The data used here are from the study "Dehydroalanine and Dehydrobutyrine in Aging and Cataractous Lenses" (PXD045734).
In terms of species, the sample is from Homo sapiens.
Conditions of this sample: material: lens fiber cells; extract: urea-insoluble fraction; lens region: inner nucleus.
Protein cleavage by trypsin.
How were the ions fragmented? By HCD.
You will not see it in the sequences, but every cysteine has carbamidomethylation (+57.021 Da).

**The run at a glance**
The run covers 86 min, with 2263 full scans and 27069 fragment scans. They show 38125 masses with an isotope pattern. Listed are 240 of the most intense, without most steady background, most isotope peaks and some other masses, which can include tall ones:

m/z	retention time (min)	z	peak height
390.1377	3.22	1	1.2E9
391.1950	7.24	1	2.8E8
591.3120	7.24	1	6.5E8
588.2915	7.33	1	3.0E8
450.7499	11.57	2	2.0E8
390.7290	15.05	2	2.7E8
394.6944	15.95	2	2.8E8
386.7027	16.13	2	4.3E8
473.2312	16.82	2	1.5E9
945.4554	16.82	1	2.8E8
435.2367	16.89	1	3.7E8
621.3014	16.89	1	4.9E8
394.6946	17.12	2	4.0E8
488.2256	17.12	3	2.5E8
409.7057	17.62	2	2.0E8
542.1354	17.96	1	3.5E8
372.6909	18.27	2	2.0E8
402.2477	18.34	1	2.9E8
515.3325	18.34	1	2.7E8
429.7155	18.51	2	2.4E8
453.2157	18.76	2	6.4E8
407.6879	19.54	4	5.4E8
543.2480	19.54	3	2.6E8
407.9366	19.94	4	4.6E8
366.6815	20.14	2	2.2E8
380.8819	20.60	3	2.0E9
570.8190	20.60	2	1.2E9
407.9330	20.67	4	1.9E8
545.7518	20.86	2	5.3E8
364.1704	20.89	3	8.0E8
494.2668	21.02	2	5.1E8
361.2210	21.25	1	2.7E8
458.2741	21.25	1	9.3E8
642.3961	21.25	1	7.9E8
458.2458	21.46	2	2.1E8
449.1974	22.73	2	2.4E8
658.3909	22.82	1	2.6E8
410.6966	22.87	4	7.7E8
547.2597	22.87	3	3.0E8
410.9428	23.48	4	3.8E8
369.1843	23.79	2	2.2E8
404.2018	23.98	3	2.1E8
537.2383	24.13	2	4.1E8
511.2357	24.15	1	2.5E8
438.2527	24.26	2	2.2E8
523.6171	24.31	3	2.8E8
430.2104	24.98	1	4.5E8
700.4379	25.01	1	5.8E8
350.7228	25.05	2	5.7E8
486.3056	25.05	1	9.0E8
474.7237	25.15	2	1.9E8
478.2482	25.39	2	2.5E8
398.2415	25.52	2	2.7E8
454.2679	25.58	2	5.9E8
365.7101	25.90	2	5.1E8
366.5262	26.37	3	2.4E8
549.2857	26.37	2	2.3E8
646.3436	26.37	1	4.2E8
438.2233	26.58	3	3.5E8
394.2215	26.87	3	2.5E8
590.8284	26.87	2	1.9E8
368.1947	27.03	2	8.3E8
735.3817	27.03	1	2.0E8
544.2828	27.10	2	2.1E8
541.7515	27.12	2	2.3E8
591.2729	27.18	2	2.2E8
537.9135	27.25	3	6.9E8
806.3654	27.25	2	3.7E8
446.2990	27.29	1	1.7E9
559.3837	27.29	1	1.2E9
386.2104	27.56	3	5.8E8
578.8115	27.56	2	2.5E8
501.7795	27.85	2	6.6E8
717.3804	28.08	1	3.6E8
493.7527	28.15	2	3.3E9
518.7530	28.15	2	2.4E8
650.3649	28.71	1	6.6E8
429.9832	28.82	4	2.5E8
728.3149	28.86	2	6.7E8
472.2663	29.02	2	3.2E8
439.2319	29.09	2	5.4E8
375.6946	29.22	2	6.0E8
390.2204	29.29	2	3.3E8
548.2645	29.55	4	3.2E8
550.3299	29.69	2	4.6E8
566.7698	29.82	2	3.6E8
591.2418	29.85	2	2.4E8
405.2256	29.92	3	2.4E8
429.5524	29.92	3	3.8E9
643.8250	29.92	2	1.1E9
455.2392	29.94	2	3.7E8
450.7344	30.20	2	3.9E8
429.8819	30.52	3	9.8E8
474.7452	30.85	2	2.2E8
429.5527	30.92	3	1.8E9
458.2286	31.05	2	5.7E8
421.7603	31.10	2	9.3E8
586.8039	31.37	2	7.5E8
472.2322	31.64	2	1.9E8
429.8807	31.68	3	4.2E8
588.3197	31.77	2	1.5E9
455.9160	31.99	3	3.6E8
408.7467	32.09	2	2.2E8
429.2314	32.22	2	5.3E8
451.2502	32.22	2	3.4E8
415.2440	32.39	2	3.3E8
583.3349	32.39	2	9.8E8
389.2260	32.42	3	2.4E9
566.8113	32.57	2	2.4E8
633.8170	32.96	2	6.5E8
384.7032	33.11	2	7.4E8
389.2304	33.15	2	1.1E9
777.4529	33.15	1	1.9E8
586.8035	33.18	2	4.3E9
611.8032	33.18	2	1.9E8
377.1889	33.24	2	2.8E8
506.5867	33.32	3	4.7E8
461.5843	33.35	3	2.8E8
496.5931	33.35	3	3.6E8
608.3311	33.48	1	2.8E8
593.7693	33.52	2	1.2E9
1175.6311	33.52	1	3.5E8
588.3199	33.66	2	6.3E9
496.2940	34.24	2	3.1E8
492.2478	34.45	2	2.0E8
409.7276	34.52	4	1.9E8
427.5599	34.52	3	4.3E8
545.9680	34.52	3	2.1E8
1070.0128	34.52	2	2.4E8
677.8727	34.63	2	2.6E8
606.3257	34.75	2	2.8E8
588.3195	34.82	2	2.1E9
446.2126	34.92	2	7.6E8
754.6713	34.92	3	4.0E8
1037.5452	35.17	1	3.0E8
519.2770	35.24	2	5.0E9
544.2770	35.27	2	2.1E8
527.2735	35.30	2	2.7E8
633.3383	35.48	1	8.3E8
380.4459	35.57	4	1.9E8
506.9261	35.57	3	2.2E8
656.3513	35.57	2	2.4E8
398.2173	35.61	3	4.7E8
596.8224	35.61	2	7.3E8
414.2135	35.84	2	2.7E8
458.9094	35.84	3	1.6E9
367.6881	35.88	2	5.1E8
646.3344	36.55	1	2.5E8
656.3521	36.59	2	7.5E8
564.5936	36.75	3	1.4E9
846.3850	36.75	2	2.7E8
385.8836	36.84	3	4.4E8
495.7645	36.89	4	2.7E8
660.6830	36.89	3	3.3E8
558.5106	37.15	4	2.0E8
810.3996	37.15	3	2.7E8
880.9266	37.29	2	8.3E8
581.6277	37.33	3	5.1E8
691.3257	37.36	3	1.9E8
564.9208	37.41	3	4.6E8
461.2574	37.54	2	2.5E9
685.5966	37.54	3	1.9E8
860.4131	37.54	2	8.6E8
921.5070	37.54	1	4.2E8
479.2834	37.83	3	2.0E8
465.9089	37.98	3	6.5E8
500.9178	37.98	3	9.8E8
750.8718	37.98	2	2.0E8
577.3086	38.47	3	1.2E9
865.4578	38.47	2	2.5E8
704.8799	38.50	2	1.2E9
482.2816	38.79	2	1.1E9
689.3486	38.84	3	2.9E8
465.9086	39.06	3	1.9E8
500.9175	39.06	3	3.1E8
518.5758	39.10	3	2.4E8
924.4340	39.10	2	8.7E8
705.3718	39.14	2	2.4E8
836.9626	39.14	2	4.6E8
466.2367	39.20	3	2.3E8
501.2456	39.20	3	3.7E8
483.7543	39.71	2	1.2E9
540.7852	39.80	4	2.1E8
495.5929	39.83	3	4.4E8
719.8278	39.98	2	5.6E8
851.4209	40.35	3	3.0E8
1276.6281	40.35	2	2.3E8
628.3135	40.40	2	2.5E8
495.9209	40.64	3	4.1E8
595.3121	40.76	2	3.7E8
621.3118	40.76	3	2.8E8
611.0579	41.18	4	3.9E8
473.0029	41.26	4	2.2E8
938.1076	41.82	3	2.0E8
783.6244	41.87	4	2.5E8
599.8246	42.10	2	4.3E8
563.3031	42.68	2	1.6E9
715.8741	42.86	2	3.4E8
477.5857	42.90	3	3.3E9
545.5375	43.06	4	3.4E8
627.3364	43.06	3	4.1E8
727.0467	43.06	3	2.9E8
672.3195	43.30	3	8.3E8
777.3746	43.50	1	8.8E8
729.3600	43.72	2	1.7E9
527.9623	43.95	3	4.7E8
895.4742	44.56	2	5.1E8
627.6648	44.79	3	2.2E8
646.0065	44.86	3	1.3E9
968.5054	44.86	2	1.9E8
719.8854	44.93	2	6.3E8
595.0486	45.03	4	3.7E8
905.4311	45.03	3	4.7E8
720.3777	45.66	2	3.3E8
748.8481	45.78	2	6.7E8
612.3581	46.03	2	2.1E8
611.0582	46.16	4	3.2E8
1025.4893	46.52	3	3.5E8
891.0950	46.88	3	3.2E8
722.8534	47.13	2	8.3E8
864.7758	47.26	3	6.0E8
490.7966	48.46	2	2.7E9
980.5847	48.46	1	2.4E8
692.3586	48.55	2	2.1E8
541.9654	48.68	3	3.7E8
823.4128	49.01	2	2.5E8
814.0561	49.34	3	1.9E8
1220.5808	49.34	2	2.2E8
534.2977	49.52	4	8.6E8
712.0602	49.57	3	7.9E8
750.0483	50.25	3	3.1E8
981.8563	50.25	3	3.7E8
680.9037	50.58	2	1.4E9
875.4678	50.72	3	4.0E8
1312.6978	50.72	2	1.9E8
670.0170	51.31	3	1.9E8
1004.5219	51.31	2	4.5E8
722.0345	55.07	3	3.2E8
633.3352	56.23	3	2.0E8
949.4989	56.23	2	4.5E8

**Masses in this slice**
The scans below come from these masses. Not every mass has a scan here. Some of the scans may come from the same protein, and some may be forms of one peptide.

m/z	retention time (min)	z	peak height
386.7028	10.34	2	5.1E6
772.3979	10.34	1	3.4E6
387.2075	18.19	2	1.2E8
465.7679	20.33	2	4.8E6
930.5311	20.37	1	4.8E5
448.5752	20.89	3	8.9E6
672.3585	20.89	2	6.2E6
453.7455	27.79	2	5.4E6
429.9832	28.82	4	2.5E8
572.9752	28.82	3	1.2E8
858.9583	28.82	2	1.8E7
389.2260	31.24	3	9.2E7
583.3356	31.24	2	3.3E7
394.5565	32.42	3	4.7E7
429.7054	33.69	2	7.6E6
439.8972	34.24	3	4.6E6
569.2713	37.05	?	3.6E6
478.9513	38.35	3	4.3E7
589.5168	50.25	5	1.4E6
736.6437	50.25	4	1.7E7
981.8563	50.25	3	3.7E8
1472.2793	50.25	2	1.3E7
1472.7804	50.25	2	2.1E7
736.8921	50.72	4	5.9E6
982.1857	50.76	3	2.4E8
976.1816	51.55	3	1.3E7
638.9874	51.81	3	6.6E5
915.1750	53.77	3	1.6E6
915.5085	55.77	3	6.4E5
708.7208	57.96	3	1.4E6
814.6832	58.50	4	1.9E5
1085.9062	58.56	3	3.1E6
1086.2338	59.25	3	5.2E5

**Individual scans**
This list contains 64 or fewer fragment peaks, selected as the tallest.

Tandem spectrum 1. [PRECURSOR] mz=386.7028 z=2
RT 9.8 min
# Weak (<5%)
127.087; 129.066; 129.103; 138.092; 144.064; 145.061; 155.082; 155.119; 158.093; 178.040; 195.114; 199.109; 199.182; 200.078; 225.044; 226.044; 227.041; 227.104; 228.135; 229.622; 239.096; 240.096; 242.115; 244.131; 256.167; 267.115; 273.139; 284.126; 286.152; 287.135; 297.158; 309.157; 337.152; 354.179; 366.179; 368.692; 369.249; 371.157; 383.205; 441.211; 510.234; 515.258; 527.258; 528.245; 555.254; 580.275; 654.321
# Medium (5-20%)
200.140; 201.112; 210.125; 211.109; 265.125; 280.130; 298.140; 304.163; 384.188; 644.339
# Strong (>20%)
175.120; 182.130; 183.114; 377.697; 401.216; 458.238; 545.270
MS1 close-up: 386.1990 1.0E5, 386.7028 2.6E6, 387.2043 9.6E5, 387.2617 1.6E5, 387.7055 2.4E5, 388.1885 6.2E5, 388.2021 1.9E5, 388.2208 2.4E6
Suggested sequence: QVSGPER (confidence 0.99)
Source protein: Alpha-crystallin B chain (CRYAB, P02511)
What each peak is: 127.087 (internal GP-CO) | 145.061 (internal SG) | 155.082 (internal GP) | 158.093 (y1-NH3) | 175.120 (y1) | 199.109 (internal PE-CO) | 200.140 (a2) | 210.125 (b2-H2O) | 211.109 (b2-NH3) | 227.104 (internal PE) | 228.135 (b2) | 229.622 (y4++) | 242.115 (internal SGP) | 244.131 (internal VSG) | 273.139 (y5++) | 284.126 (internal GPE) | 286.152 (y2-H2O) | 287.135 (y2-NH3) | 297.158 (b3-H2O) | 298.140 (b3-NH3) | 304.163 (y2) | 354.179 (b4-H2O) | 371.157 (internal SGPE) | 377.697 (prec-H2O++) | 383.205 (y3-H2O) | 384.188 (y3-NH3) | 401.216 (y3) | 441.211 (y4-NH3) | 458.238 (y4) | 527.258 (y5-H2O) | 528.245 (y5-NH3) | 545.270 (y5) | 580.275 (b6-H2O) | 644.339 (y6)

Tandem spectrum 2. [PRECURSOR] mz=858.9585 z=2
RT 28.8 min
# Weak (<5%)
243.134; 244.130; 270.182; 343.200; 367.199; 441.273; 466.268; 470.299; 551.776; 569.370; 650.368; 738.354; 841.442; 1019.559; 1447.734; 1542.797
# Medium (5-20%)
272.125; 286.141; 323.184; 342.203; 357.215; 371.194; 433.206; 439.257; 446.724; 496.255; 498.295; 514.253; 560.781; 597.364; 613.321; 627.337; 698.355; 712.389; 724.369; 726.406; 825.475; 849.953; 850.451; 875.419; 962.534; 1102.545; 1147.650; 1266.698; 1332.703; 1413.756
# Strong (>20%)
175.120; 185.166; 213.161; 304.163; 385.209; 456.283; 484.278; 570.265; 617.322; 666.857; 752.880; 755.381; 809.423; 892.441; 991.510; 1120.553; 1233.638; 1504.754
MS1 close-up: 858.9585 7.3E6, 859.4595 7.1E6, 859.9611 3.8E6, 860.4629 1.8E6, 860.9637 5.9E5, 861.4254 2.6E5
Suggested sequence: VLGDVIEVHGKHEER (confidence 0.99)
Source protein: Alpha-crystallin B chain (CRYAB, P02511)
What each peak is: 175.120 (y1) | 185.166 (a2) | 213.161 (b2) | 243.134 (internal IE) | 270.182 (b3) | 272.125 (internal GDV) | 286.141 (internal LGD) | 304.163 (y2) | 323.184 (internal HGK) | 342.203 (internal VIE) | 357.215 (a4) | 367.199 (b4-H2O) | 385.209 (b4) | 433.206 (y3) | 441.273 (internal VIEV) | 446.724 (y7++) | 456.283 (a5) | 466.268 (b5-H2O) | 484.278 (b5) | 496.255 (y8++) | 551.776 (y9-H2O++) | 560.781 (y9++) | 569.370 (a6) | 570.265 (y4) | 597.364 (b6) | 617.322 (y10++) | 666.857 (y11++) | 698.355 (y5) | 724.369 (y12++) | 726.406 (b7) | 738.354 (y6-NH3) | 752.880 (y13++) | 755.381 (y6) | 809.423 (y14++) | 825.475 (b8) | 849.953 (prec-H2O++) | 850.451 (prec-NH3++) | 875.419 (y7-NH3) | 892.441 (y7) | 962.534 (b9) | 991.510 (y8) | 1019.559 (b10) | 1102.545 (y9-H2O) | 1120.553 (y9) | 1147.650 (b11) | 1233.638 (y10) | 1266.698 (b12-H2O) | 1332.703 (y11) | 1413.756 (b13) | 1447.734 (y12) | 1504.754 (y13) | 1542.797 (b14)

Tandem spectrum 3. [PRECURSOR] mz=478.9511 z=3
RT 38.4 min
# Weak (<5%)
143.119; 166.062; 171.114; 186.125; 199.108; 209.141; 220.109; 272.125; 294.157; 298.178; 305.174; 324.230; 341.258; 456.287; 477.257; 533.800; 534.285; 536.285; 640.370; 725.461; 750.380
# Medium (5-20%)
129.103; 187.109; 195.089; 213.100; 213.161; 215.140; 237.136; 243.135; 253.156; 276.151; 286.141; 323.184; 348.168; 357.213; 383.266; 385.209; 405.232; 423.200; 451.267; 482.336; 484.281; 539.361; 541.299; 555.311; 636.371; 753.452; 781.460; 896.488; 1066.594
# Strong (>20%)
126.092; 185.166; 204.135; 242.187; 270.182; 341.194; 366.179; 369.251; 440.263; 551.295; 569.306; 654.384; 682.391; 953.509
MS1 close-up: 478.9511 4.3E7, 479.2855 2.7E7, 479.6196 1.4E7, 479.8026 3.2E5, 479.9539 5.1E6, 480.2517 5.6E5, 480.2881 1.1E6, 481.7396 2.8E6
Suggested sequence: [Acetyl]-VKVLGDVIEVHGK (confidence 0.70); else VK[Acetyl]VLGDVIEVHGK (confidence 0.05)
The peaks do not settle the modification site.
Source protein: Alpha-crystallin B chain (CRYAB, P02511), if the peptide is right
What each peak is (top candidate): 129.103 (y1-H2O) | 143.119 (internal LG-CO) | 171.114 (internal LG) | 185.166 (internal VL-CO) | 186.125 (y2-H2O) | 187.109 (y2-NH3) | 195.089 (internal HG) | 204.135 (y2) | 209.141 (internal VH-CO) | 213.161 (internal VL) | 215.140 (internal IE-CO) | 237.136 (internal VH) | 242.187 (a2) | 243.135 (internal IE) | 253.156 (b2-NH3) | 270.182 (b2) | 272.125 (internal GDV) | 276.151 (y5-H2O++) | 286.141 (internal LGD) | 294.157 (internal VHG) | 323.184 (y3-H2O) | 341.194 (y3) | 341.258 (a3) | 348.168 (internal EVH-H2O) | 366.179 (internal EVH) | 369.251 (b3) | 385.209 (internal VLGD) | 423.200 (internal EVHG) | 440.263 (y4) | 477.257 (y9++) | 482.336 (b4) | 533.800 (y10++) | 539.361 (b5) | 551.295 (y5-H2O) | 569.306 (y5) | 636.371 (b6-H2O) | 654.384 (b6) | 682.391 (y6) | 725.461 (a7) | 753.452 (b7) | 781.460 (y7) | 896.488 (y8) | 953.509 (y9) | 1066.594 (y10)

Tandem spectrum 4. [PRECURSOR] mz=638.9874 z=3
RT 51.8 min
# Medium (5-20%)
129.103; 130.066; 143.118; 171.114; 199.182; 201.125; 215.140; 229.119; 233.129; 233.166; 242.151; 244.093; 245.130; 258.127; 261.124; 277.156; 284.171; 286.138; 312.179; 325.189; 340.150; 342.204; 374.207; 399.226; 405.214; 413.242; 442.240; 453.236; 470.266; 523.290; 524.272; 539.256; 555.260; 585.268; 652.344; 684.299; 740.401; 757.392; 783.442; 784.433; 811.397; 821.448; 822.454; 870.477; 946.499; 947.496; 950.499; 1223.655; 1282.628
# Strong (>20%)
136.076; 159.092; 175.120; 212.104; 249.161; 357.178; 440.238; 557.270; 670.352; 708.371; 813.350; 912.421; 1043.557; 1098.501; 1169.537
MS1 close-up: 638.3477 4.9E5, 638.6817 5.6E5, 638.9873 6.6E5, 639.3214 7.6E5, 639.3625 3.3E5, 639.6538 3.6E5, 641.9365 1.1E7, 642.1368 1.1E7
Suggested sequence: YLQDLLAWVEEN[Deamidated]QHR (confidence 0.98)
Source protein: Plectin (PLEC, Q15149)
What each peak is: 136.076 (Imm-Y) | 159.092 (Imm-W) | 175.120 (y1) | 201.125 (internal DL-CO) | 229.119 (internal DL) | 242.151 (internal LQ) | 244.093 (internal QD) | 249.161 (a2) | 277.156 (b2) | 312.179 (y2) | 342.204 (internal DLL) | 357.178 (internal LQD) | 405.214 (b3) | 413.242 (internal DLLA) | 440.238 (y3) | 470.266 (internal LQDL) | 555.260 (y4) | 585.268 (y9++) | 813.350 (y6) | 912.421 (y7) | 1098.501 (y8) | 1169.537 (y9) | 1282.628 (y10)

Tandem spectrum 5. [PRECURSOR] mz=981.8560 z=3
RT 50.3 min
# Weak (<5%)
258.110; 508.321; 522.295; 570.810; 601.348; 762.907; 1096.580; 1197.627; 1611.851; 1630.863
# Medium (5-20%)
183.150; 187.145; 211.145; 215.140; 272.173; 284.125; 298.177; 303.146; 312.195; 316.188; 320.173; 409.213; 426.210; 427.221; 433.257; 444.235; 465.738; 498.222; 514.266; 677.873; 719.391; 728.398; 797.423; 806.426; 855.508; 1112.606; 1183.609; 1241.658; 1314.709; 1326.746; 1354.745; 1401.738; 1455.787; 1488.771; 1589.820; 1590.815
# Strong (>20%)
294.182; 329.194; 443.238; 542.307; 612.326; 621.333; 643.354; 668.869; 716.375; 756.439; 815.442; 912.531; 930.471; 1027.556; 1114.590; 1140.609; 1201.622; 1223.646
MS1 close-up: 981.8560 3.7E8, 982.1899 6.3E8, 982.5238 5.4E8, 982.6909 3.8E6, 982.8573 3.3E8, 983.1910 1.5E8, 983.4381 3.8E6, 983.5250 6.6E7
Suggested sequence: YRIPADVDPLTITSSLSSDGVLTVNGPR (confidence 0.99)
Source protein: Alpha-crystallin B chain (CRYAB, P02511)
What each peak is: 183.150 (internal IP-CO) | 187.145 (internal LT-CO) | 211.145 (internal IP) | 215.140 (internal LT) | 272.173 (y2) | 284.125 (internal PAD) | 294.182 (internal PLT-H2O) | 298.177 (internal TIT-H2O) | 303.146 (b2-NH3) | 312.195 (internal PLT) | 316.188 (internal TIT) | 320.173 (b2) | 329.194 (y3) | 426.210 (y4-NH3) | 427.221 (internal DPLT) | 433.257 (b3) | 443.238 (y4) | 465.738 (b8++) | 498.222 (internal PADVD) | 514.266 (b9++) | 542.307 (y5) | 570.810 (b10++) | 601.348 (b5) | 612.326 (b11-H2O++) | 621.333 (b11++) | 643.354 (y6) | 668.869 (b12-H2O++) | 677.873 (b12++) | 716.375 (b6) | 719.391 (b13-H2O++) | 728.398 (b13++) | 756.439 (y7) | 762.907 (b14-H2O++) | 806.426 (b15-H2O++) | 815.442 (b7) | 855.508 (y8) | 912.531 (y9) | 930.471 (b8) | 1027.556 (y10) | 1096.580 (y11-H2O) | 1114.590 (y11) | 1140.609 (b10) | 1183.609 (y12-H2O) | 1201.622 (y12) | 1223.646 (b11-H2O) | 1241.658 (b11) | 1314.709 (y13) | 1326.746 (a12) | 1354.745 (b12) | 1401.738 (y14) | 1455.787 (b13) | 1488.771 (y15) | 1589.820 (y16) | 1590.815 (y16 iso1) | 1611.851 (b15-H2O)

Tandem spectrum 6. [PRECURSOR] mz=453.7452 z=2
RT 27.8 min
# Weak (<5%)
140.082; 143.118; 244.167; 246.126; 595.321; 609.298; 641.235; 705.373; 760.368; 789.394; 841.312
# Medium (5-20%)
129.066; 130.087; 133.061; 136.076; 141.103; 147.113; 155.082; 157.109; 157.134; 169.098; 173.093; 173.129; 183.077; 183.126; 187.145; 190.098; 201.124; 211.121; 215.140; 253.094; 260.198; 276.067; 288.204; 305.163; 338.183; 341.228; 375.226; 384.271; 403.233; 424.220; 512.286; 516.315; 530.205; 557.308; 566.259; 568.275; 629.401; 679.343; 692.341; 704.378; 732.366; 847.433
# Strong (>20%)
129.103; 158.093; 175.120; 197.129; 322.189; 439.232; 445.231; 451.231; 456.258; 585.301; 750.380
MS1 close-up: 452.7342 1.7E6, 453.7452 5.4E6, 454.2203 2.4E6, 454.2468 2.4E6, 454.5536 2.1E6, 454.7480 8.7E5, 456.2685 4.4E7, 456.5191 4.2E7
Suggested sequence: QAKQEFR (confidence 0.40)
Source protein: Bromodomain adjacent to zinc finger domain protein 1A (BAZ1A, Q9NRL2), if the peptide is right
What each peak is: 157.109 (y1-H2O) | 158.093 (y1-NH3) | 175.120 (y1) | 183.077 (b2-NH3) | 305.163 (y2-NH3) | 322.189 (y2) | 439.232 (b4-NH3) | 445.231 (prec-NH3++) | 451.231 (y3) | 456.258 (b4) | 557.308 (a5) | 568.275 (b5-NH3) | 585.301 (b5) | 704.378 (a6) | 732.366 (b6)

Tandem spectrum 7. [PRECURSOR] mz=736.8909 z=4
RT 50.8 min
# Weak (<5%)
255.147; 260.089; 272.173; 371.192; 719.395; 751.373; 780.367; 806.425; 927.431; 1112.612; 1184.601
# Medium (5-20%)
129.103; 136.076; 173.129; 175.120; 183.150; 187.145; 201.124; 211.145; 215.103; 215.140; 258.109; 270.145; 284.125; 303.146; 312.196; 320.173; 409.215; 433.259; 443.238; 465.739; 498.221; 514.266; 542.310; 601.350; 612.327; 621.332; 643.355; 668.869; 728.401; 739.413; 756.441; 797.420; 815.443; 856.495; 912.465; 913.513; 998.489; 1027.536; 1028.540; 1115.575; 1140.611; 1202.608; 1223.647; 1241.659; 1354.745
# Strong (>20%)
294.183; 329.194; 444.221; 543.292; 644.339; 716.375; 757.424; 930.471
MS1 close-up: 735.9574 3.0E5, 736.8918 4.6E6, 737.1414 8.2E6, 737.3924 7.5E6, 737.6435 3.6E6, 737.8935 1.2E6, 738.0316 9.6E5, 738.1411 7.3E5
Compared with scan 5, this peptide measures about 0.99 Da heavier. Shared peaks include that scan's b9++, b10, b11, b11++, b12, b13++, y2 and y3. Moved by the same mass: that scan's y4 to 444.221, y5 to 543.292, y6 to 644.339, y7 to 757.424, y8 to 856.495.
Suggested sequence: YRIPADVDPLTITSSLSSDGVLTVN[Deamidated]GPR (confidence 0.98)
Source protein: Alpha-crystallin B chain (CRYAB, P02511)
What each peak is: 136.076 (Imm-Y) | 173.129 (internal SL-CO) | 175.120 (y1) | 183.150 (internal IP-CO) | 187.145 (internal LT-CO) | 201.124 (internal SL) | 211.145 (internal IP) | 215.103 (internal DV) | 215.140 (internal LT) | 255.147 (y2-NH3) | 260.089 (internal SDG) | 272.173 (y2) | 284.125 (internal PAD) | 294.183 (internal PLT-H2O) | 303.146 (b2-NH3) | 312.196 (internal PLT) | 320.173 (b2) | 329.194 (y3) | 433.259 (b3) | 444.221 (y4) | 465.739 (b8++) | 498.221 (internal PADVD) | 514.266 (b9++) | 543.292 (y5) | 601.350 (b5) | 612.327 (b11-H2O++) | 621.332 (b11++) | 644.339 (y6) | 668.869 (b12-H2O++) | 716.375 (b6) | 719.395 (b13-H2O++) | 728.401 (b13++) | 739.413 (y7-H2O) | 757.424 (y7) | 806.425 (b15-H2O++) | 815.443 (b7) | 856.495 (y8) | 912.465 (b8-H2O) | 913.513 (y9) | 930.471 (b8) | 1028.540 (y10) | 1112.612 (a10) | 1115.575 (y11) | 1140.611 (b10) | 1184.601 (y12-H2O) | 1202.608 (y12) | 1223.647 (b11-H2O) | 1241.659 (b11) | 1354.745 (b12)

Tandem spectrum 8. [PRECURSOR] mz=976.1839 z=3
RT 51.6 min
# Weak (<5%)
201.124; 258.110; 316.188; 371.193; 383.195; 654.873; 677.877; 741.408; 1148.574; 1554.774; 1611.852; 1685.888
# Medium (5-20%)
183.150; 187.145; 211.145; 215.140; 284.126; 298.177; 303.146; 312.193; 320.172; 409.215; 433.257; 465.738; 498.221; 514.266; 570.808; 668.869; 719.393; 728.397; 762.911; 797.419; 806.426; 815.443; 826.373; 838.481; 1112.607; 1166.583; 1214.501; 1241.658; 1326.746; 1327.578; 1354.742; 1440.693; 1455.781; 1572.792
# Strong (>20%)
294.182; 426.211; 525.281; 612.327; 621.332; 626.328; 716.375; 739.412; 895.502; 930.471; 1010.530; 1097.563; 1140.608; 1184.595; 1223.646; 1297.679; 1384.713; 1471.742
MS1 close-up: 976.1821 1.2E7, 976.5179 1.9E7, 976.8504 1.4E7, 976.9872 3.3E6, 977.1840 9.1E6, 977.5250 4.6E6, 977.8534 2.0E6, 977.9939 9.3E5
Compared with scan 5, the neutral mass is about 17.02 Da lighter. Shared peaks include that scan's b10, b10++, b11, b11++, b12, b12++, b13 and b13++. Moved by the same mass: scan 5's y4 to 426.211, y5 to 525.281, y6 to 626.328, y7 to 739.412, y8 to 838.481.
Suggested sequence: YRIPADVDPLTITSSLSSDGVLTVN[Ammonia-loss]GPR (confidence 0.70)
Source protein: Alpha-crystallin B chain (CRYAB, P02511), if the peptide is right
What each peak is: 183.150 (internal IP-CO) | 187.145 (internal LT-CO) | 201.124 (internal SL) | 211.145 (internal IP) | 215.140 (internal LT) | 284.126 (internal PAD) | 294.182 (internal PLT-H2O) | 298.177 (internal TIT-H2O) | 303.146 (b2-NH3) | 312.193 (internal PLT) | 316.188 (internal TIT) | 320.172 (b2) | 383.195 (internal PADV) | 426.211 (y4) | 433.257 (b3) | 465.738 (b8++) | 498.221 (internal PADVD) | 514.266 (b9++) | 525.281 (y5) | 570.808 (b10++) | 612.327 (b11-H2O++) | 621.332 (b11++) | 626.328 (y6) | 668.869 (b12-H2O++) | 677.877 (b12++) | 716.375 (b6) | 719.393 (b13-H2O++) | 728.397 (b13++) | 739.412 (y7) | 762.911 (b14-H2O++) | 806.426 (b15-H2O++) | 815.443 (b7) | 838.481 (y8) | 895.502 (y9) | 930.471 (b8) | 1010.530 (y10) | 1097.563 (y11) | 1112.607 (a10) | 1140.608 (b10) | 1166.583 (y12-H2O) | 1184.595 (y12) | 1223.646 (b11-H2O) | 1241.658 (b11) | 1297.679 (y13) | 1326.746 (a12) | 1354.742 (b12) | 1384.713 (y14) | 1455.781 (b13) | 1471.742 (y15) | 1554.774 (y16-H2O) | 1572.792 (y16) | 1611.852 (b15-H2O) | 1685.888 (y17)

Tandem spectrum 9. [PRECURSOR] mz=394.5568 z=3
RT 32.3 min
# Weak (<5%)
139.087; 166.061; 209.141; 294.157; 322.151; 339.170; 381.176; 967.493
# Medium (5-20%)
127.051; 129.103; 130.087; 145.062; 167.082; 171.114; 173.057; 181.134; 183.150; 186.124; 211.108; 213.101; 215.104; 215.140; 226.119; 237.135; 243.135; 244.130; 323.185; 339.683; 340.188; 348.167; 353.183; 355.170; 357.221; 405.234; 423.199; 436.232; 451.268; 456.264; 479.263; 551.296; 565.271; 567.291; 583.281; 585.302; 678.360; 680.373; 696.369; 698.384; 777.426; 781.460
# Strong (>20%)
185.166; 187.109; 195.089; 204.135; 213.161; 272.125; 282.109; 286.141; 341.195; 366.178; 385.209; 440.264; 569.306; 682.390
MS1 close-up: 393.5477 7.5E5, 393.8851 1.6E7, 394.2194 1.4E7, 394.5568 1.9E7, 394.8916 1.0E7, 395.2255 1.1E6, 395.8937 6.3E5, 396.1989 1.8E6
Suggested sequence: no reliable match

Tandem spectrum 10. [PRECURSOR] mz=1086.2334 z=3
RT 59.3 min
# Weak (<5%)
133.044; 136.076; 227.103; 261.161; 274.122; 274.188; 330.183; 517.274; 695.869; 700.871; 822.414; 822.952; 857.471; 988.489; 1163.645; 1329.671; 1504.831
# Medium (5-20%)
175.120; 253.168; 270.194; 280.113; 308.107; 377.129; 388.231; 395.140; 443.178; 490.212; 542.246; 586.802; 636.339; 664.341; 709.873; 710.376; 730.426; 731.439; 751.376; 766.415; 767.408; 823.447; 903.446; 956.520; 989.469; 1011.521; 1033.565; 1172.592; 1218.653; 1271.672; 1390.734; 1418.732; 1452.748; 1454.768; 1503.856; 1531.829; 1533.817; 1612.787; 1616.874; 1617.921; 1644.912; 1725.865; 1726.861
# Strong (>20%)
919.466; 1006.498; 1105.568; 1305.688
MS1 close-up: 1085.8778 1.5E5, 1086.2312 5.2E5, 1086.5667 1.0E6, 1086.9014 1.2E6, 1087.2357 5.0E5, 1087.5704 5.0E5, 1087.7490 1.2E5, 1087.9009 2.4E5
Suggested sequence: LRPLSYPQ[Deamidated]TDVFLICFSLVSPASFENVR (confidence 0.95)
Source protein: Ras-related C3 botulinum toxin substrate 1 (RAC1, P63000) (or a close relative)
What each peak is: 133.044 (Imm-C(cam)) | 136.076 (Imm-Y) | 175.120 (y1) | 227.103 (internal PQ[Deamidated]) | 253.168 (b2-NH3) | 261.161 (internal FL) | 270.194 (b2) | 274.122 (internal IC) | 274.188 (y2) | 280.113 (internal CF-CO) | 308.107 (internal CF) | 377.129 (internal CFS-H2O) | 388.231 (y3) | 395.140 (internal CFS) | 443.178 (internal PQ[Deamidated]TD) | 517.274 (y4) | 542.246 (internal PQ[Deamidated]TDV) | 586.802 (b10++) | 636.339 (b11++) | 664.341 (y5) | 700.871 (b12-H2O++) | 709.873 (b12++) | 710.376 (b12++ iso1) | 730.426 (b6) | 751.376 (y6) | 766.415 (b13++) | 822.414 (y7) | 822.952 (b14++) | 823.447 (b14++ iso1) | 919.466 (y8) | 956.520 (b8) | 988.489 (y9-H2O) | 989.469 (y9-NH3) | 1006.498 (y9) | 1011.521 (b17-NH3++) | 1105.568 (y10) | 1172.592 (b10) | 1218.653 (y11) | 1271.672 (b11) | 1305.688 (y12) | 1390.734 (a12) | 1418.732 (b12) | 1452.748 (y13) | 1531.829 (b13) | 1612.787 (y14) | 1644.912 (b14) | 1725.865 (y15) | 1726.861 (y15 iso1)

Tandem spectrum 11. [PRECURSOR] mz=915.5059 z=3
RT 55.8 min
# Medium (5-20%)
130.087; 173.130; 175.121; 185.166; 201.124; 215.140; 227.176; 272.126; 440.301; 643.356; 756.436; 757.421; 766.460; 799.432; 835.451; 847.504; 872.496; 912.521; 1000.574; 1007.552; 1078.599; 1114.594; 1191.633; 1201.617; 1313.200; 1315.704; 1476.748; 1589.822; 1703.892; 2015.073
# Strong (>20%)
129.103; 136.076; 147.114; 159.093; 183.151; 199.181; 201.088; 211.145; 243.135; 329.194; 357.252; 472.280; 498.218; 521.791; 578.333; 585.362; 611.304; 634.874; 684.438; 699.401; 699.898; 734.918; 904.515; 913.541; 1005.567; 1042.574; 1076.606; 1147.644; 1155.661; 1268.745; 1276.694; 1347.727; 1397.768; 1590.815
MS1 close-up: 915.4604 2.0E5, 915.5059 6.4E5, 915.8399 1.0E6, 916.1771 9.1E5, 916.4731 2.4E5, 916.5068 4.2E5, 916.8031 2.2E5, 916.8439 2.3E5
Suggested sequence: GIIRPGTAFELLEAQ[Deamidated]AATGYVIDPIK (confidence 0.99)
Source protein: Plectin (PLEC, Q15149)
What each peak is: 129.103 (y1-H2O) | 130.087 (y1-NH3) | 136.076 (Imm-Y) | 147.114 (y1) | 183.151 (internal PI-CO) | 199.181 (internal II-CO) | 201.088 (internal EA) | 211.145 (internal PI) | 215.140 (internal EL-CO) | 227.176 (internal II) | 243.135 (internal EL) | 272.126 (internal AQ[Deamidated]A) | 357.252 (y3) | 440.301 (b4) | 472.280 (y4) | 521.791 (b10++) | 578.333 (b11++) | 585.362 (y5) | 634.874 (b12++) | 684.438 (y6) | 699.401 (b13++) | 699.898 (b13++ iso1) | 734.918 (b14++) | 766.460 (b8) | 799.432 (b15++) | 847.504 (y7) | 904.515 (y8) | 913.541 (b9) | 1005.567 (y9) | 1042.574 (b10) | 1076.606 (y10) | 1147.644 (y11) | 1155.661 (b11) | 1268.745 (b12) | 1276.694 (y12) | 1347.727 (y13)

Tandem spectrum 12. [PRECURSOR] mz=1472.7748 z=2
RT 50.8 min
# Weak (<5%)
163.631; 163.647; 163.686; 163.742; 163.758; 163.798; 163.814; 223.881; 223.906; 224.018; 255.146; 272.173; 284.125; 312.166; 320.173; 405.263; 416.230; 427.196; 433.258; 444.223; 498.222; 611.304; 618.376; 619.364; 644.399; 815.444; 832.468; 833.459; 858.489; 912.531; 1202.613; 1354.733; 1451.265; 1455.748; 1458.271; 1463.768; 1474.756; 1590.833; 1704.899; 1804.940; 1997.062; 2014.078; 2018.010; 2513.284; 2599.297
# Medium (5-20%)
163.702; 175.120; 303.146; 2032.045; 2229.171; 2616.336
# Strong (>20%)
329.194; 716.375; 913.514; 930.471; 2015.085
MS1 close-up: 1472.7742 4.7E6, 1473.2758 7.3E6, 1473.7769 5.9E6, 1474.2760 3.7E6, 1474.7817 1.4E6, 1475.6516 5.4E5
The same neutral mass as scan 7, at another charge and at about the same time. Recurring here: that scan's b8, b12, y1, y2, y3, y4, y9 and y12.
Suggested sequence: YRIPADVDPLTITSSLSSDGVLTVN[Deamidated]GPR (confidence 0.90)
Source protein: Alpha-crystallin B chain (CRYAB, P02511)
What each peak is: 175.120 (y1) | 255.146 (y2-NH3) | 272.173 (y2) | 284.125 (internal PAD) | 303.146 (b2-NH3) | 312.166 (y3-NH3) | 320.173 (b2) | 329.194 (y3) | 405.263 (a3) | 416.230 (b3-NH3) | 427.196 (y4-NH3) | 433.258 (b3) | 444.223 (y4) | 498.222 (internal PADVD) | 716.375 (b6) | 815.444 (b7) | 913.514 (y9) | 930.471 (b8) | 1202.613 (y12) | 1354.733 (b12) | 1463.768 (prec-H2O++) | 1804.940 (y18) | 1997.062 (y20-H2O) | 2015.085 (y20) | 2032.045 (b19) | 2229.171 (y22) | 2616.336 (b25)

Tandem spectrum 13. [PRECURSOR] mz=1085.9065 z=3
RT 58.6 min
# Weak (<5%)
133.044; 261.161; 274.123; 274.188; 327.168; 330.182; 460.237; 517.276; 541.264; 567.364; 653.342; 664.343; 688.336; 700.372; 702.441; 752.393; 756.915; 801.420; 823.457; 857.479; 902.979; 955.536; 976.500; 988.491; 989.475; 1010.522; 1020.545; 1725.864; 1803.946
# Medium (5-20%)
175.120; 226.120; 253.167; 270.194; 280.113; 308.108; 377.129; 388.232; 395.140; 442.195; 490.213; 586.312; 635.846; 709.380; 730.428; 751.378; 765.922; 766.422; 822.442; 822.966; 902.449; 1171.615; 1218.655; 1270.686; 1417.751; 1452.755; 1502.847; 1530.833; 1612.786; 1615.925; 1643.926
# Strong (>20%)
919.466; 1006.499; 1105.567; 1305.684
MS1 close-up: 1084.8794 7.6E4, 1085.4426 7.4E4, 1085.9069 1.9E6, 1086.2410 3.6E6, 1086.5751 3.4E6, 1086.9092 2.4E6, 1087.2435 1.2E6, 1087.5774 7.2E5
Relative to scan 10, this peptide measures about 0.98 Da lighter. Shared peaks include that scan's y8, y9, y10, y11, y12, y13, y14 and y15. Moved by the same mass, divided by the ion's charge: scan 10's b8 to 955.536, b10 to 1171.615, b10++ to 586.312, b11 to 1270.686, b11++ to 635.846.
Suggested sequence: LRPLSYPQTDVFLICFSLVSPASFENVR (confidence 0.99)
Source protein: Ras-related C3 botulinum toxin substrate 1 (RAC1, P63000) (or a close relative)
What each peak is: 133.044 (Imm-C(cam)) | 175.120 (y1) | 226.120 (internal PQ) | 253.167 (b2-NH3) | 261.161 (internal FL) | 270.194 (b2) | 274.123 (internal IC) | 274.188 (y2) | 280.113 (internal CF-CO) | 308.108 (internal CF) | 327.168 (internal PQT) | 377.129 (internal CFS-H2O) | 388.232 (y3) | 395.140 (internal CFS) | 442.195 (internal PQTD) | 460.237 (y8++) | 517.276 (y4) | 541.264 (internal PQTDV) | 567.364 (b5) | 586.312 (b10++) | 635.846 (b11++) | 653.342 (y12++) | 664.343 (y5) | 688.336 (internal PQTDVF) | 700.372 (b12-H2O++) | 709.380 (b12++) | 730.428 (b6) | 751.378 (y6) | 756.915 (b13-H2O++) | 765.922 (b13++) | 766.422 (b13++ iso1) | 919.466 (y8) | 955.536 (b8) | 988.491 (y9-H2O) | 989.475 (y9-NH3) | 1006.499 (y9) | 1010.522 (b17-H2O++) | 1105.567 (y10) | 1171.615 (b10) | 1218.655 (y11) | 1270.686 (b11) | 1305.684 (y12) | 1417.751 (b12) | 1452.755 (y13) | 1502.847 (a13) | 1530.833 (b13) | 1612.786 (y14) | 1615.925 (a14) | 1643.926 (b14) | 1725.864 (y15) | 1803.946 (b15)

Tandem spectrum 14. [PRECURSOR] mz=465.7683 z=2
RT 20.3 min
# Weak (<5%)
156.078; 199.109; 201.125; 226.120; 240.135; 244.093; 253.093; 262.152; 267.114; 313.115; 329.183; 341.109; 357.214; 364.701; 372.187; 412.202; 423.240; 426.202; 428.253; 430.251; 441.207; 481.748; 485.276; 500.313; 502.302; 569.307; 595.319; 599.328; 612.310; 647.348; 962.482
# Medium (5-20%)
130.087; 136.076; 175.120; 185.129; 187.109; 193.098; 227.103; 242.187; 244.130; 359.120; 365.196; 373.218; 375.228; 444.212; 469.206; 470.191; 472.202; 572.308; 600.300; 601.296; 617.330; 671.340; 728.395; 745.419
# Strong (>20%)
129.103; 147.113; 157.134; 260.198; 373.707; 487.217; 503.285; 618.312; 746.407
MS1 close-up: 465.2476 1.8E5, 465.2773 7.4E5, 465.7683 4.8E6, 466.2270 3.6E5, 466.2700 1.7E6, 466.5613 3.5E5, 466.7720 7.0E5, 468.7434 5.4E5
Suggested sequence: AIKDGAN[Deamidated]IK (confidence 0.99)
Source protein: Lactase-like protein (LCTL, Q6UWM7)
What each peak is: 129.103 (y1-H2O) | 130.087 (y1-NH3) | 147.113 (y1) | 157.134 (a2) | 185.129 (b2) | 242.187 (y2-H2O) | 244.093 (internal DGA) | 244.130 (internal KD) | 260.198 (y2) | 357.214 (y3-H2O) | 359.120 (internal DGAN[Deamidated]) | 364.701 (y7-H2O++) | 365.196 (y7-NH3++) | 372.187 (internal KDGA) | 373.707 (y7++) | 375.228 (y3) | 428.253 (b4) | 430.251 (y8++) | 485.276 (b5) | 503.285 (y5) | 600.300 (y6-H2O) | 618.312 (y6) | 671.340 (b7) | 728.395 (y7-H2O) | 746.407 (y7)

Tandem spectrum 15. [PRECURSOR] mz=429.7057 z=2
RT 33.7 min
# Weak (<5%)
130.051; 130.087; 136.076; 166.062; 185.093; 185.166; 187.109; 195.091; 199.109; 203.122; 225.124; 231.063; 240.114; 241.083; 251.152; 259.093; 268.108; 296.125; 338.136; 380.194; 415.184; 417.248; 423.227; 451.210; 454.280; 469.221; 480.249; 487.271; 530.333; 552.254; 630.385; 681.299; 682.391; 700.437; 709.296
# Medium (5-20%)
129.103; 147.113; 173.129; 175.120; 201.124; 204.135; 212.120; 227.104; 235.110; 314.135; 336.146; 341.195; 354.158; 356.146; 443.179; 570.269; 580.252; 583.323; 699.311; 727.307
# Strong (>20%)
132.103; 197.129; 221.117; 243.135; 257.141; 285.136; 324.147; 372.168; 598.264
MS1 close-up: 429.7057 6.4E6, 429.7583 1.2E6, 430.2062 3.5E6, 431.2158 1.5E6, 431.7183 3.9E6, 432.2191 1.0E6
Suggested sequence: HFSPEEL (confidence 0.95)
Source protein: Alpha-crystallin B chain (CRYAB, P02511) (or a close relative)
What each peak is: 132.103 (y1) | 185.093 (internal SP) | 199.109 (internal PE-CO) | 227.104 (internal PE) | 235.110 (internal FS) | 241.083 (internal EE-H2O) | 243.135 (y2-H2O) | 257.141 (a2) | 259.093 (internal EE) | 285.136 (b2) | 296.125 (internal SPE-H2O) | 314.135 (internal SPE) | 338.136 (internal PEE-H2O) | 354.158 (b3-H2O) | 356.146 (internal PEE) | 372.168 (b3) | 443.179 (internal SPEE) | 451.210 (b4-H2O) | 469.221 (b4) | 570.269 (a5) | 580.252 (b5-H2O) | 598.264 (b5) | 699.311 (a6) | 709.296 (b6-H2O) | 727.307 (b6)

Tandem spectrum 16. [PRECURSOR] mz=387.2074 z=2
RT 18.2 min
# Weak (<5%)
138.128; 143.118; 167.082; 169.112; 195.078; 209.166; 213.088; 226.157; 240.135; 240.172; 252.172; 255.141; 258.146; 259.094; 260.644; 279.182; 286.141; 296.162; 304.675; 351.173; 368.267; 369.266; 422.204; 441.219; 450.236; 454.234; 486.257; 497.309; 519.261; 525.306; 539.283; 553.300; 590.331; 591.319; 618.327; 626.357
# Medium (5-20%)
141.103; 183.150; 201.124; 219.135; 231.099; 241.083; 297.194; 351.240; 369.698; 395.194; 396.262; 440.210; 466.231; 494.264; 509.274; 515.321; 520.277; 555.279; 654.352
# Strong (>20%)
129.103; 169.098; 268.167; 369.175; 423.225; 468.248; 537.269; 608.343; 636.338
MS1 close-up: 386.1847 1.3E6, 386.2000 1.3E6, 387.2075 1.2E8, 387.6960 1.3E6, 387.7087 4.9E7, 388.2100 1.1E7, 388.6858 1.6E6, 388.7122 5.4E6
Suggested sequence: EEKPAVT (confidence 0.70)
Source protein: Alpha-crystallin B chain (CRYAB, P02511), if the peptide is right
What each peak is: 201.124 (y2-H2O) | 219.135 (y2) | 231.099 (a2) | 241.083 (b2-H2O) | 259.094 (b2) | 268.167 (internal PAV) | 297.194 (internal KPA) | 369.175 (b3-H2O) | 396.262 (internal KPAV) | 466.231 (b4-H2O) | 497.309 (y5-H2O) | 515.321 (y5) | 537.269 (b5-H2O) | 555.279 (b5) | 626.357 (y6-H2O) | 636.338 (b6-H2O) | 654.352 (b6)

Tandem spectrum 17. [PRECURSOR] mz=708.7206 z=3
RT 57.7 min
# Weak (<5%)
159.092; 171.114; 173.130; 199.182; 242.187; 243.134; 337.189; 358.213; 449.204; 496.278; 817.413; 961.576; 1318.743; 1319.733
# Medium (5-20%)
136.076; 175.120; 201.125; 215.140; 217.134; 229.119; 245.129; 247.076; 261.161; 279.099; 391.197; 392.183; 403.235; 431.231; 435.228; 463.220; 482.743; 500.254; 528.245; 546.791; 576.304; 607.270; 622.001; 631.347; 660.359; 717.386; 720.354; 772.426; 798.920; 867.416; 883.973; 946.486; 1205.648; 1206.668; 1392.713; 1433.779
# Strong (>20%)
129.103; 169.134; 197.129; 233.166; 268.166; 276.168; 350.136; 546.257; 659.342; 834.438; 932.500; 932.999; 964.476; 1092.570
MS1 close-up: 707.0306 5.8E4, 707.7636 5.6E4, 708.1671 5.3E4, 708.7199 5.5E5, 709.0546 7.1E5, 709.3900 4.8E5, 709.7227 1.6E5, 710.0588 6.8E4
Suggested sequence: LFPVAYN[Deamidated]LIKPFLSEDTR (confidence 0.95)
Source protein: SEC14-like protein 2 (SEC14L2, O76054)
What each peak is: 136.076 (Imm-Y) | 169.134 (internal PV-CO) | 171.114 (internal VA) | 173.130 (internal LS-CO) | 175.120 (y1) | 197.129 (internal PV) | 201.125 (internal LS) | 217.134 (internal FP-CO) | 229.119 (internal N[Deamidated]L) | 233.166 (a2) | 242.187 (internal IK) | 245.129 (internal FP) | 261.161 (b2) | 268.166 (internal PVA) | 276.168 (y2) | 279.099 (internal YN[Deamidated]) | 350.136 (internal AYN[Deamidated]) | 358.213 (b3) | 391.197 (y3) | 392.183 (internal YN[Deamidated]L) | 431.231 (internal PVAY) | 449.204 (internal VAYN[Deamidated]) | 463.220 (internal AYN[Deamidated]L) | 482.743 (y8++) | 546.257 (internal PVAYN[Deamidated]) | 546.791 (y9++) | 607.270 (y5) | 622.001 (y16+++) | 659.342 (internal PVAYN[Deamidated]L) | 717.386 (y12++) | 720.354 (y6) | 798.920 (y13++) | 834.438 (y14++) | 867.416 (y7) | 883.973 (y15++) | 932.500 (y16++) | 932.999 (y16++ iso1) | 964.476 (y8) | 1092.570 (y9) | 1205.648 (y10) | 1318.743 (y11) | 1433.779 (y12)

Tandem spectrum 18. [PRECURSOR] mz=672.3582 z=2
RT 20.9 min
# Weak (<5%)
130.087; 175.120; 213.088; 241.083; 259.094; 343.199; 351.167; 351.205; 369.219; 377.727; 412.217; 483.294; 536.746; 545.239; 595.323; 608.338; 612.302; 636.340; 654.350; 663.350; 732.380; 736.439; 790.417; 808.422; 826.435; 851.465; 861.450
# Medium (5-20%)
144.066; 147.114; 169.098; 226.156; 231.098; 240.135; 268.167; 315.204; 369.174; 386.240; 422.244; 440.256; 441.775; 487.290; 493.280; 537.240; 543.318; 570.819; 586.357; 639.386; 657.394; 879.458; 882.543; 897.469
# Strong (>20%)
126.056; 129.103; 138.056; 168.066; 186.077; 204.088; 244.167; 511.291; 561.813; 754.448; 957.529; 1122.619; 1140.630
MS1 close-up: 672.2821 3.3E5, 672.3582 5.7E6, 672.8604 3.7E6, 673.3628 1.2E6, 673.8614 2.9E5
Suggested sequence: EEKPAVT[Glycan:O-HexNAc1]AAPK (confidence 0.90)
Source protein: Alpha-crystallin B chain (CRYAB, P02511)
What each peak is: 129.103 (y1-H2O) | 130.087 (y1-NH3) | 138.056 (HexNAc fragment) | 144.066 (HexNAc fragment) | 147.114 (y1) | 168.066 (HexNAc-2H2O) | 169.098 (internal PA) | 186.077 (HexNAc-H2O) | 204.088 (HexNAc) | 226.156 (y2-H2O) | 231.098 (a2) | 240.135 (internal AAP) | 241.083 (b2-H2O) | 244.167 (y2) | 259.094 (b2) | 268.167 (internal PAV) | 315.204 (y3) | 343.199 (internal AVTA) | 369.174 (b3-H2O) | 377.727 (y8++) | 386.240 (y4) | 441.775 (y9++) | 487.290 (y5) | 511.291 (internal PAVTAA) | 570.819 (Y0++) | 586.357 (y6) | 636.340 (b6-H2O) | 639.386 (y7-H2O) | 654.350 (b6) | 657.394 (y7) | 736.439 (y8-H2O) | 754.448 (y8) | 808.422 (b8-H2O) | 826.435 (b8) | 879.458 (b9-H2O) | 882.543 (y9) | 897.469 (b9) | 1140.630 (Y0)

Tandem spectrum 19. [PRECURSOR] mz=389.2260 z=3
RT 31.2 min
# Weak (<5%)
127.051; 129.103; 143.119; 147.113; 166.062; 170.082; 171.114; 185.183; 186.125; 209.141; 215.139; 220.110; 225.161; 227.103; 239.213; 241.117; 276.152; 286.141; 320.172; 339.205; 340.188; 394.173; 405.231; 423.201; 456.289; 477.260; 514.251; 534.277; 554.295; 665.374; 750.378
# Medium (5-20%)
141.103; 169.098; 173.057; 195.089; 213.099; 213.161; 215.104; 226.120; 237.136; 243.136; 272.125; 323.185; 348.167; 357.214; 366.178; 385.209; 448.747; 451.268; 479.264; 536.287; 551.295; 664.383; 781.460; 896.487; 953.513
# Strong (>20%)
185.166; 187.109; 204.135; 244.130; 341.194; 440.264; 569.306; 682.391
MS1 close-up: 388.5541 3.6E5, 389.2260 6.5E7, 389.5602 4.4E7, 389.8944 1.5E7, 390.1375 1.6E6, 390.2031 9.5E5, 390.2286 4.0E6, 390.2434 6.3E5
Against scan 2, this peptide measures about 551.25 Da lighter. Recurring here: that scan's b2 and b4. Shifted by that mass: that scan's y5 to 147.113 (y1 here), y6 to 204.135 (y2 here), y7 to 341.194 (y3 here), y8 to 440.264 (y4 here), y9 to 569.306 (y5 here).
Suggested sequence: VLGDVIEVHGK (confidence 0.99)
Source protein: Alpha-crystallin B chain (CRYAB, P02511)
What each peak is: 129.103 (y1-H2O) | 143.119 (internal LG-CO) | 147.113 (y1) | 171.114 (internal LG) | 173.057 (internal GD) | 185.166 (a2) | 186.125 (y2-H2O) | 187.109 (y2-NH3) | 195.089 (internal HG) | 204.135 (y2) | 209.141 (internal VH-CO) | 213.161 (b2) | 215.104 (internal DV) | 215.139 (internal IE-CO) | 237.136 (internal VH) | 243.136 (internal IE) | 272.125 (internal GDV) | 276.152 (y5-H2O++) | 286.141 (internal LGD) | 323.185 (y3-H2O) | 341.194 (y3) | 348.167 (internal EVH-H2O) | 357.214 (a4) | 366.178 (internal EVH) | 385.209 (b4) | 423.201 (internal EVHG) | 440.264 (y4) | 448.747 (y8++) | 477.260 (y9++) | 479.264 (internal IEVH) | 551.295 (y5-H2O) | 569.306 (y5) | 664.383 (y6-H2O) | 682.391 (y6) | 781.460 (y7) | 896.487 (y8) | 953.513 (y9)

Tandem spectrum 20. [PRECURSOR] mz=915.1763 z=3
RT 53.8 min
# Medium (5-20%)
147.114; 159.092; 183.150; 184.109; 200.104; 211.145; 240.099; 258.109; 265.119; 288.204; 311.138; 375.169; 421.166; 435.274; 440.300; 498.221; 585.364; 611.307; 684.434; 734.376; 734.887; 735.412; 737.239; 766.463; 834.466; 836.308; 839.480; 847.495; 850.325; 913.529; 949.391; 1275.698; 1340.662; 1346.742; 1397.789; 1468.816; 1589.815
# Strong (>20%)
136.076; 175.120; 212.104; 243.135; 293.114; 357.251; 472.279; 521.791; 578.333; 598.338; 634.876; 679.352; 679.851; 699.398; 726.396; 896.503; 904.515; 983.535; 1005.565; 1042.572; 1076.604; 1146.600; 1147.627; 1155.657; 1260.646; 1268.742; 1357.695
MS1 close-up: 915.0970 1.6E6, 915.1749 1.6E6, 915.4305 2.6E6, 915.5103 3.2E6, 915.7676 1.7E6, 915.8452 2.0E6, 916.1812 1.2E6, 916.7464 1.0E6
Against scan 11, this peptide measures about 0.99 Da lighter. The peaks in common include that scan's y3, y4, y5, y6, y7, y8, y9 and y10. Shifted by that mass: that scan's y12 to 1275.698, y13 to 1346.742.
Suggested sequence: GIIRPGTAFELLEAQAATGYVIDPIK (confidence 0.99)
Source protein: Plectin (PLEC, Q15149)
What each peak is: 136.076 (Imm-Y) | 147.114 (y1) | 183.150 (internal PI-CO) | 200.104 (internal AQ) | 211.145 (internal PI) | 243.135 (internal EL) | 357.251 (y3) | 440.300 (b4) | 472.279 (y4) | 521.791 (b10++) | 578.333 (b11++) | 585.364 (y5) | 634.876 (b12++) | 684.434 (y6) | 699.398 (b13++) | 726.396 (b14-NH3++) | 766.463 (b8) | 834.466 (b16++) | 847.495 (y7) | 896.503 (b9-NH3) | 904.515 (y8) | 913.529 (b9) | 1005.565 (y9) | 1042.572 (b10) | 1076.604 (y10) | 1155.657 (b11) | 1268.742 (b12) | 1275.698 (y12) | 1346.742 (y13) | 1397.789 (b13) | 1468.816 (b14)

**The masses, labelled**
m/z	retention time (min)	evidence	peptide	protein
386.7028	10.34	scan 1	QVSGPER	CRYAB
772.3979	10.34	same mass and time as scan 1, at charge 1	QVSGPER	CRYAB
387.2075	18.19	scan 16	EEKPAVT (uncertain)	CRYAB, if the peptide is right
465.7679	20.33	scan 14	AIKDGAN[Deamidated]IK	LCTL
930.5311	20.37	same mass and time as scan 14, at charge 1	AIKDGAN[Deamidated]IK	LCTL
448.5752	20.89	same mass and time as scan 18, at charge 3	EEKPAVT[Glycan:O-HexNAc1]AAPK	CRYAB
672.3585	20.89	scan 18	EEKPAVT[Glycan:O-HexNAc1]AAPK	CRYAB
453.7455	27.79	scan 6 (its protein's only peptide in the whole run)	QAKQEFR (only a guess)	BAZ1A, if the peptide is right (rests on one peptide)
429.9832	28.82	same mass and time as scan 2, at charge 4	VLGDVIEVHGKHEER	CRYAB
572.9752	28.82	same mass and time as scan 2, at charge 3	VLGDVIEVHGKHEER	CRYAB
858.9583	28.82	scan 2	VLGDVIEVHGKHEER	CRYAB
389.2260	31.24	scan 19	VLGDVIEVHGK	CRYAB
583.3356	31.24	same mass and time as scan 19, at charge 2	VLGDVIEVHGK	CRYAB
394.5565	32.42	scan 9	unassigned	-
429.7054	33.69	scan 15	HFSPEEL	CRYAB (or a close relative)
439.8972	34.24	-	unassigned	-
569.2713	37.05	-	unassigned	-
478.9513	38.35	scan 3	[Acetyl]-VKVLGDVIEVHGK (uncertain)	CRYAB, if the peptide is right
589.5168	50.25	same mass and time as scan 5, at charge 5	YRIPADVDPLTITSSLSSDGVLTVNGPR	CRYAB
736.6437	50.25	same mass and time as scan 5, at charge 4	YRIPADVDPLTITSSLSSDGVLTVNGPR	CRYAB
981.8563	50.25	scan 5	YRIPADVDPLTITSSLSSDGVLTVNGPR	CRYAB
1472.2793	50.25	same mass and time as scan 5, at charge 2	YRIPADVDPLTITSSLSSDGVLTVNGPR	CRYAB
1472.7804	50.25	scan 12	YRIPADVDPLTITSSLSSDGVLTVN[Deamidated]GPR	CRYAB
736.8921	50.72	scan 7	YRIPADVDPLTITSSLSSDGVLTVN[Deamidated]GPR	CRYAB
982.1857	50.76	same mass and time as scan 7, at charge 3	YRIPADVDPLTITSSLSSDGVLTVN[Deamidated]GPR	CRYAB
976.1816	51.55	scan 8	YRIPADVDPLTITSSLSSDGVLTVN[Ammonia-loss]GPR (uncertain)	CRYAB, if the peptide is right
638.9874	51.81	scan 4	YLQDLLAWVEEN[Deamidated]QHR	PLEC
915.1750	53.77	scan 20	GIIRPGTAFELLEAQAATGYVIDPIK	PLEC
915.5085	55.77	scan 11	GIIRPGTAFELLEAQ[Deamidated]AATGYVIDPIK	PLEC
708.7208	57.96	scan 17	LFPVAYN[Deamidated]LIKPFLSEDTR	SEC14L2
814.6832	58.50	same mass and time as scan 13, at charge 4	LRPLSYPQTDVFLICFSLVSPASFENVR	RAC1 (or a close relative)
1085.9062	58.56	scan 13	LRPLSYPQTDVFLICFSLVSPASFENVR	RAC1 (or a close relative)
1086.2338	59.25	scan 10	LRPLSYPQ[Deamidated]TDVFLICFSLVSPASFENVR	RAC1 (or a close relative)

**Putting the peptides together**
- Scans 1, 2, 5, 7, 12, 15, 18 and 19: 6 peptides of Alpha-crystallin B chain (CRYAB, P02511). These scans cover residues 83-89, 93-107, 122-149, 151-157 and 164-174 of its 175 residues. 1 of the peptides could also come from a close relative. Scans 3, 8 and 16 may belong here too.
- Scans 4, 11 and 20: 2 peptides of Plectin (PLEC, Q15149). These scans cover residues 661-675 and 4093-4118 of its 4684 residues.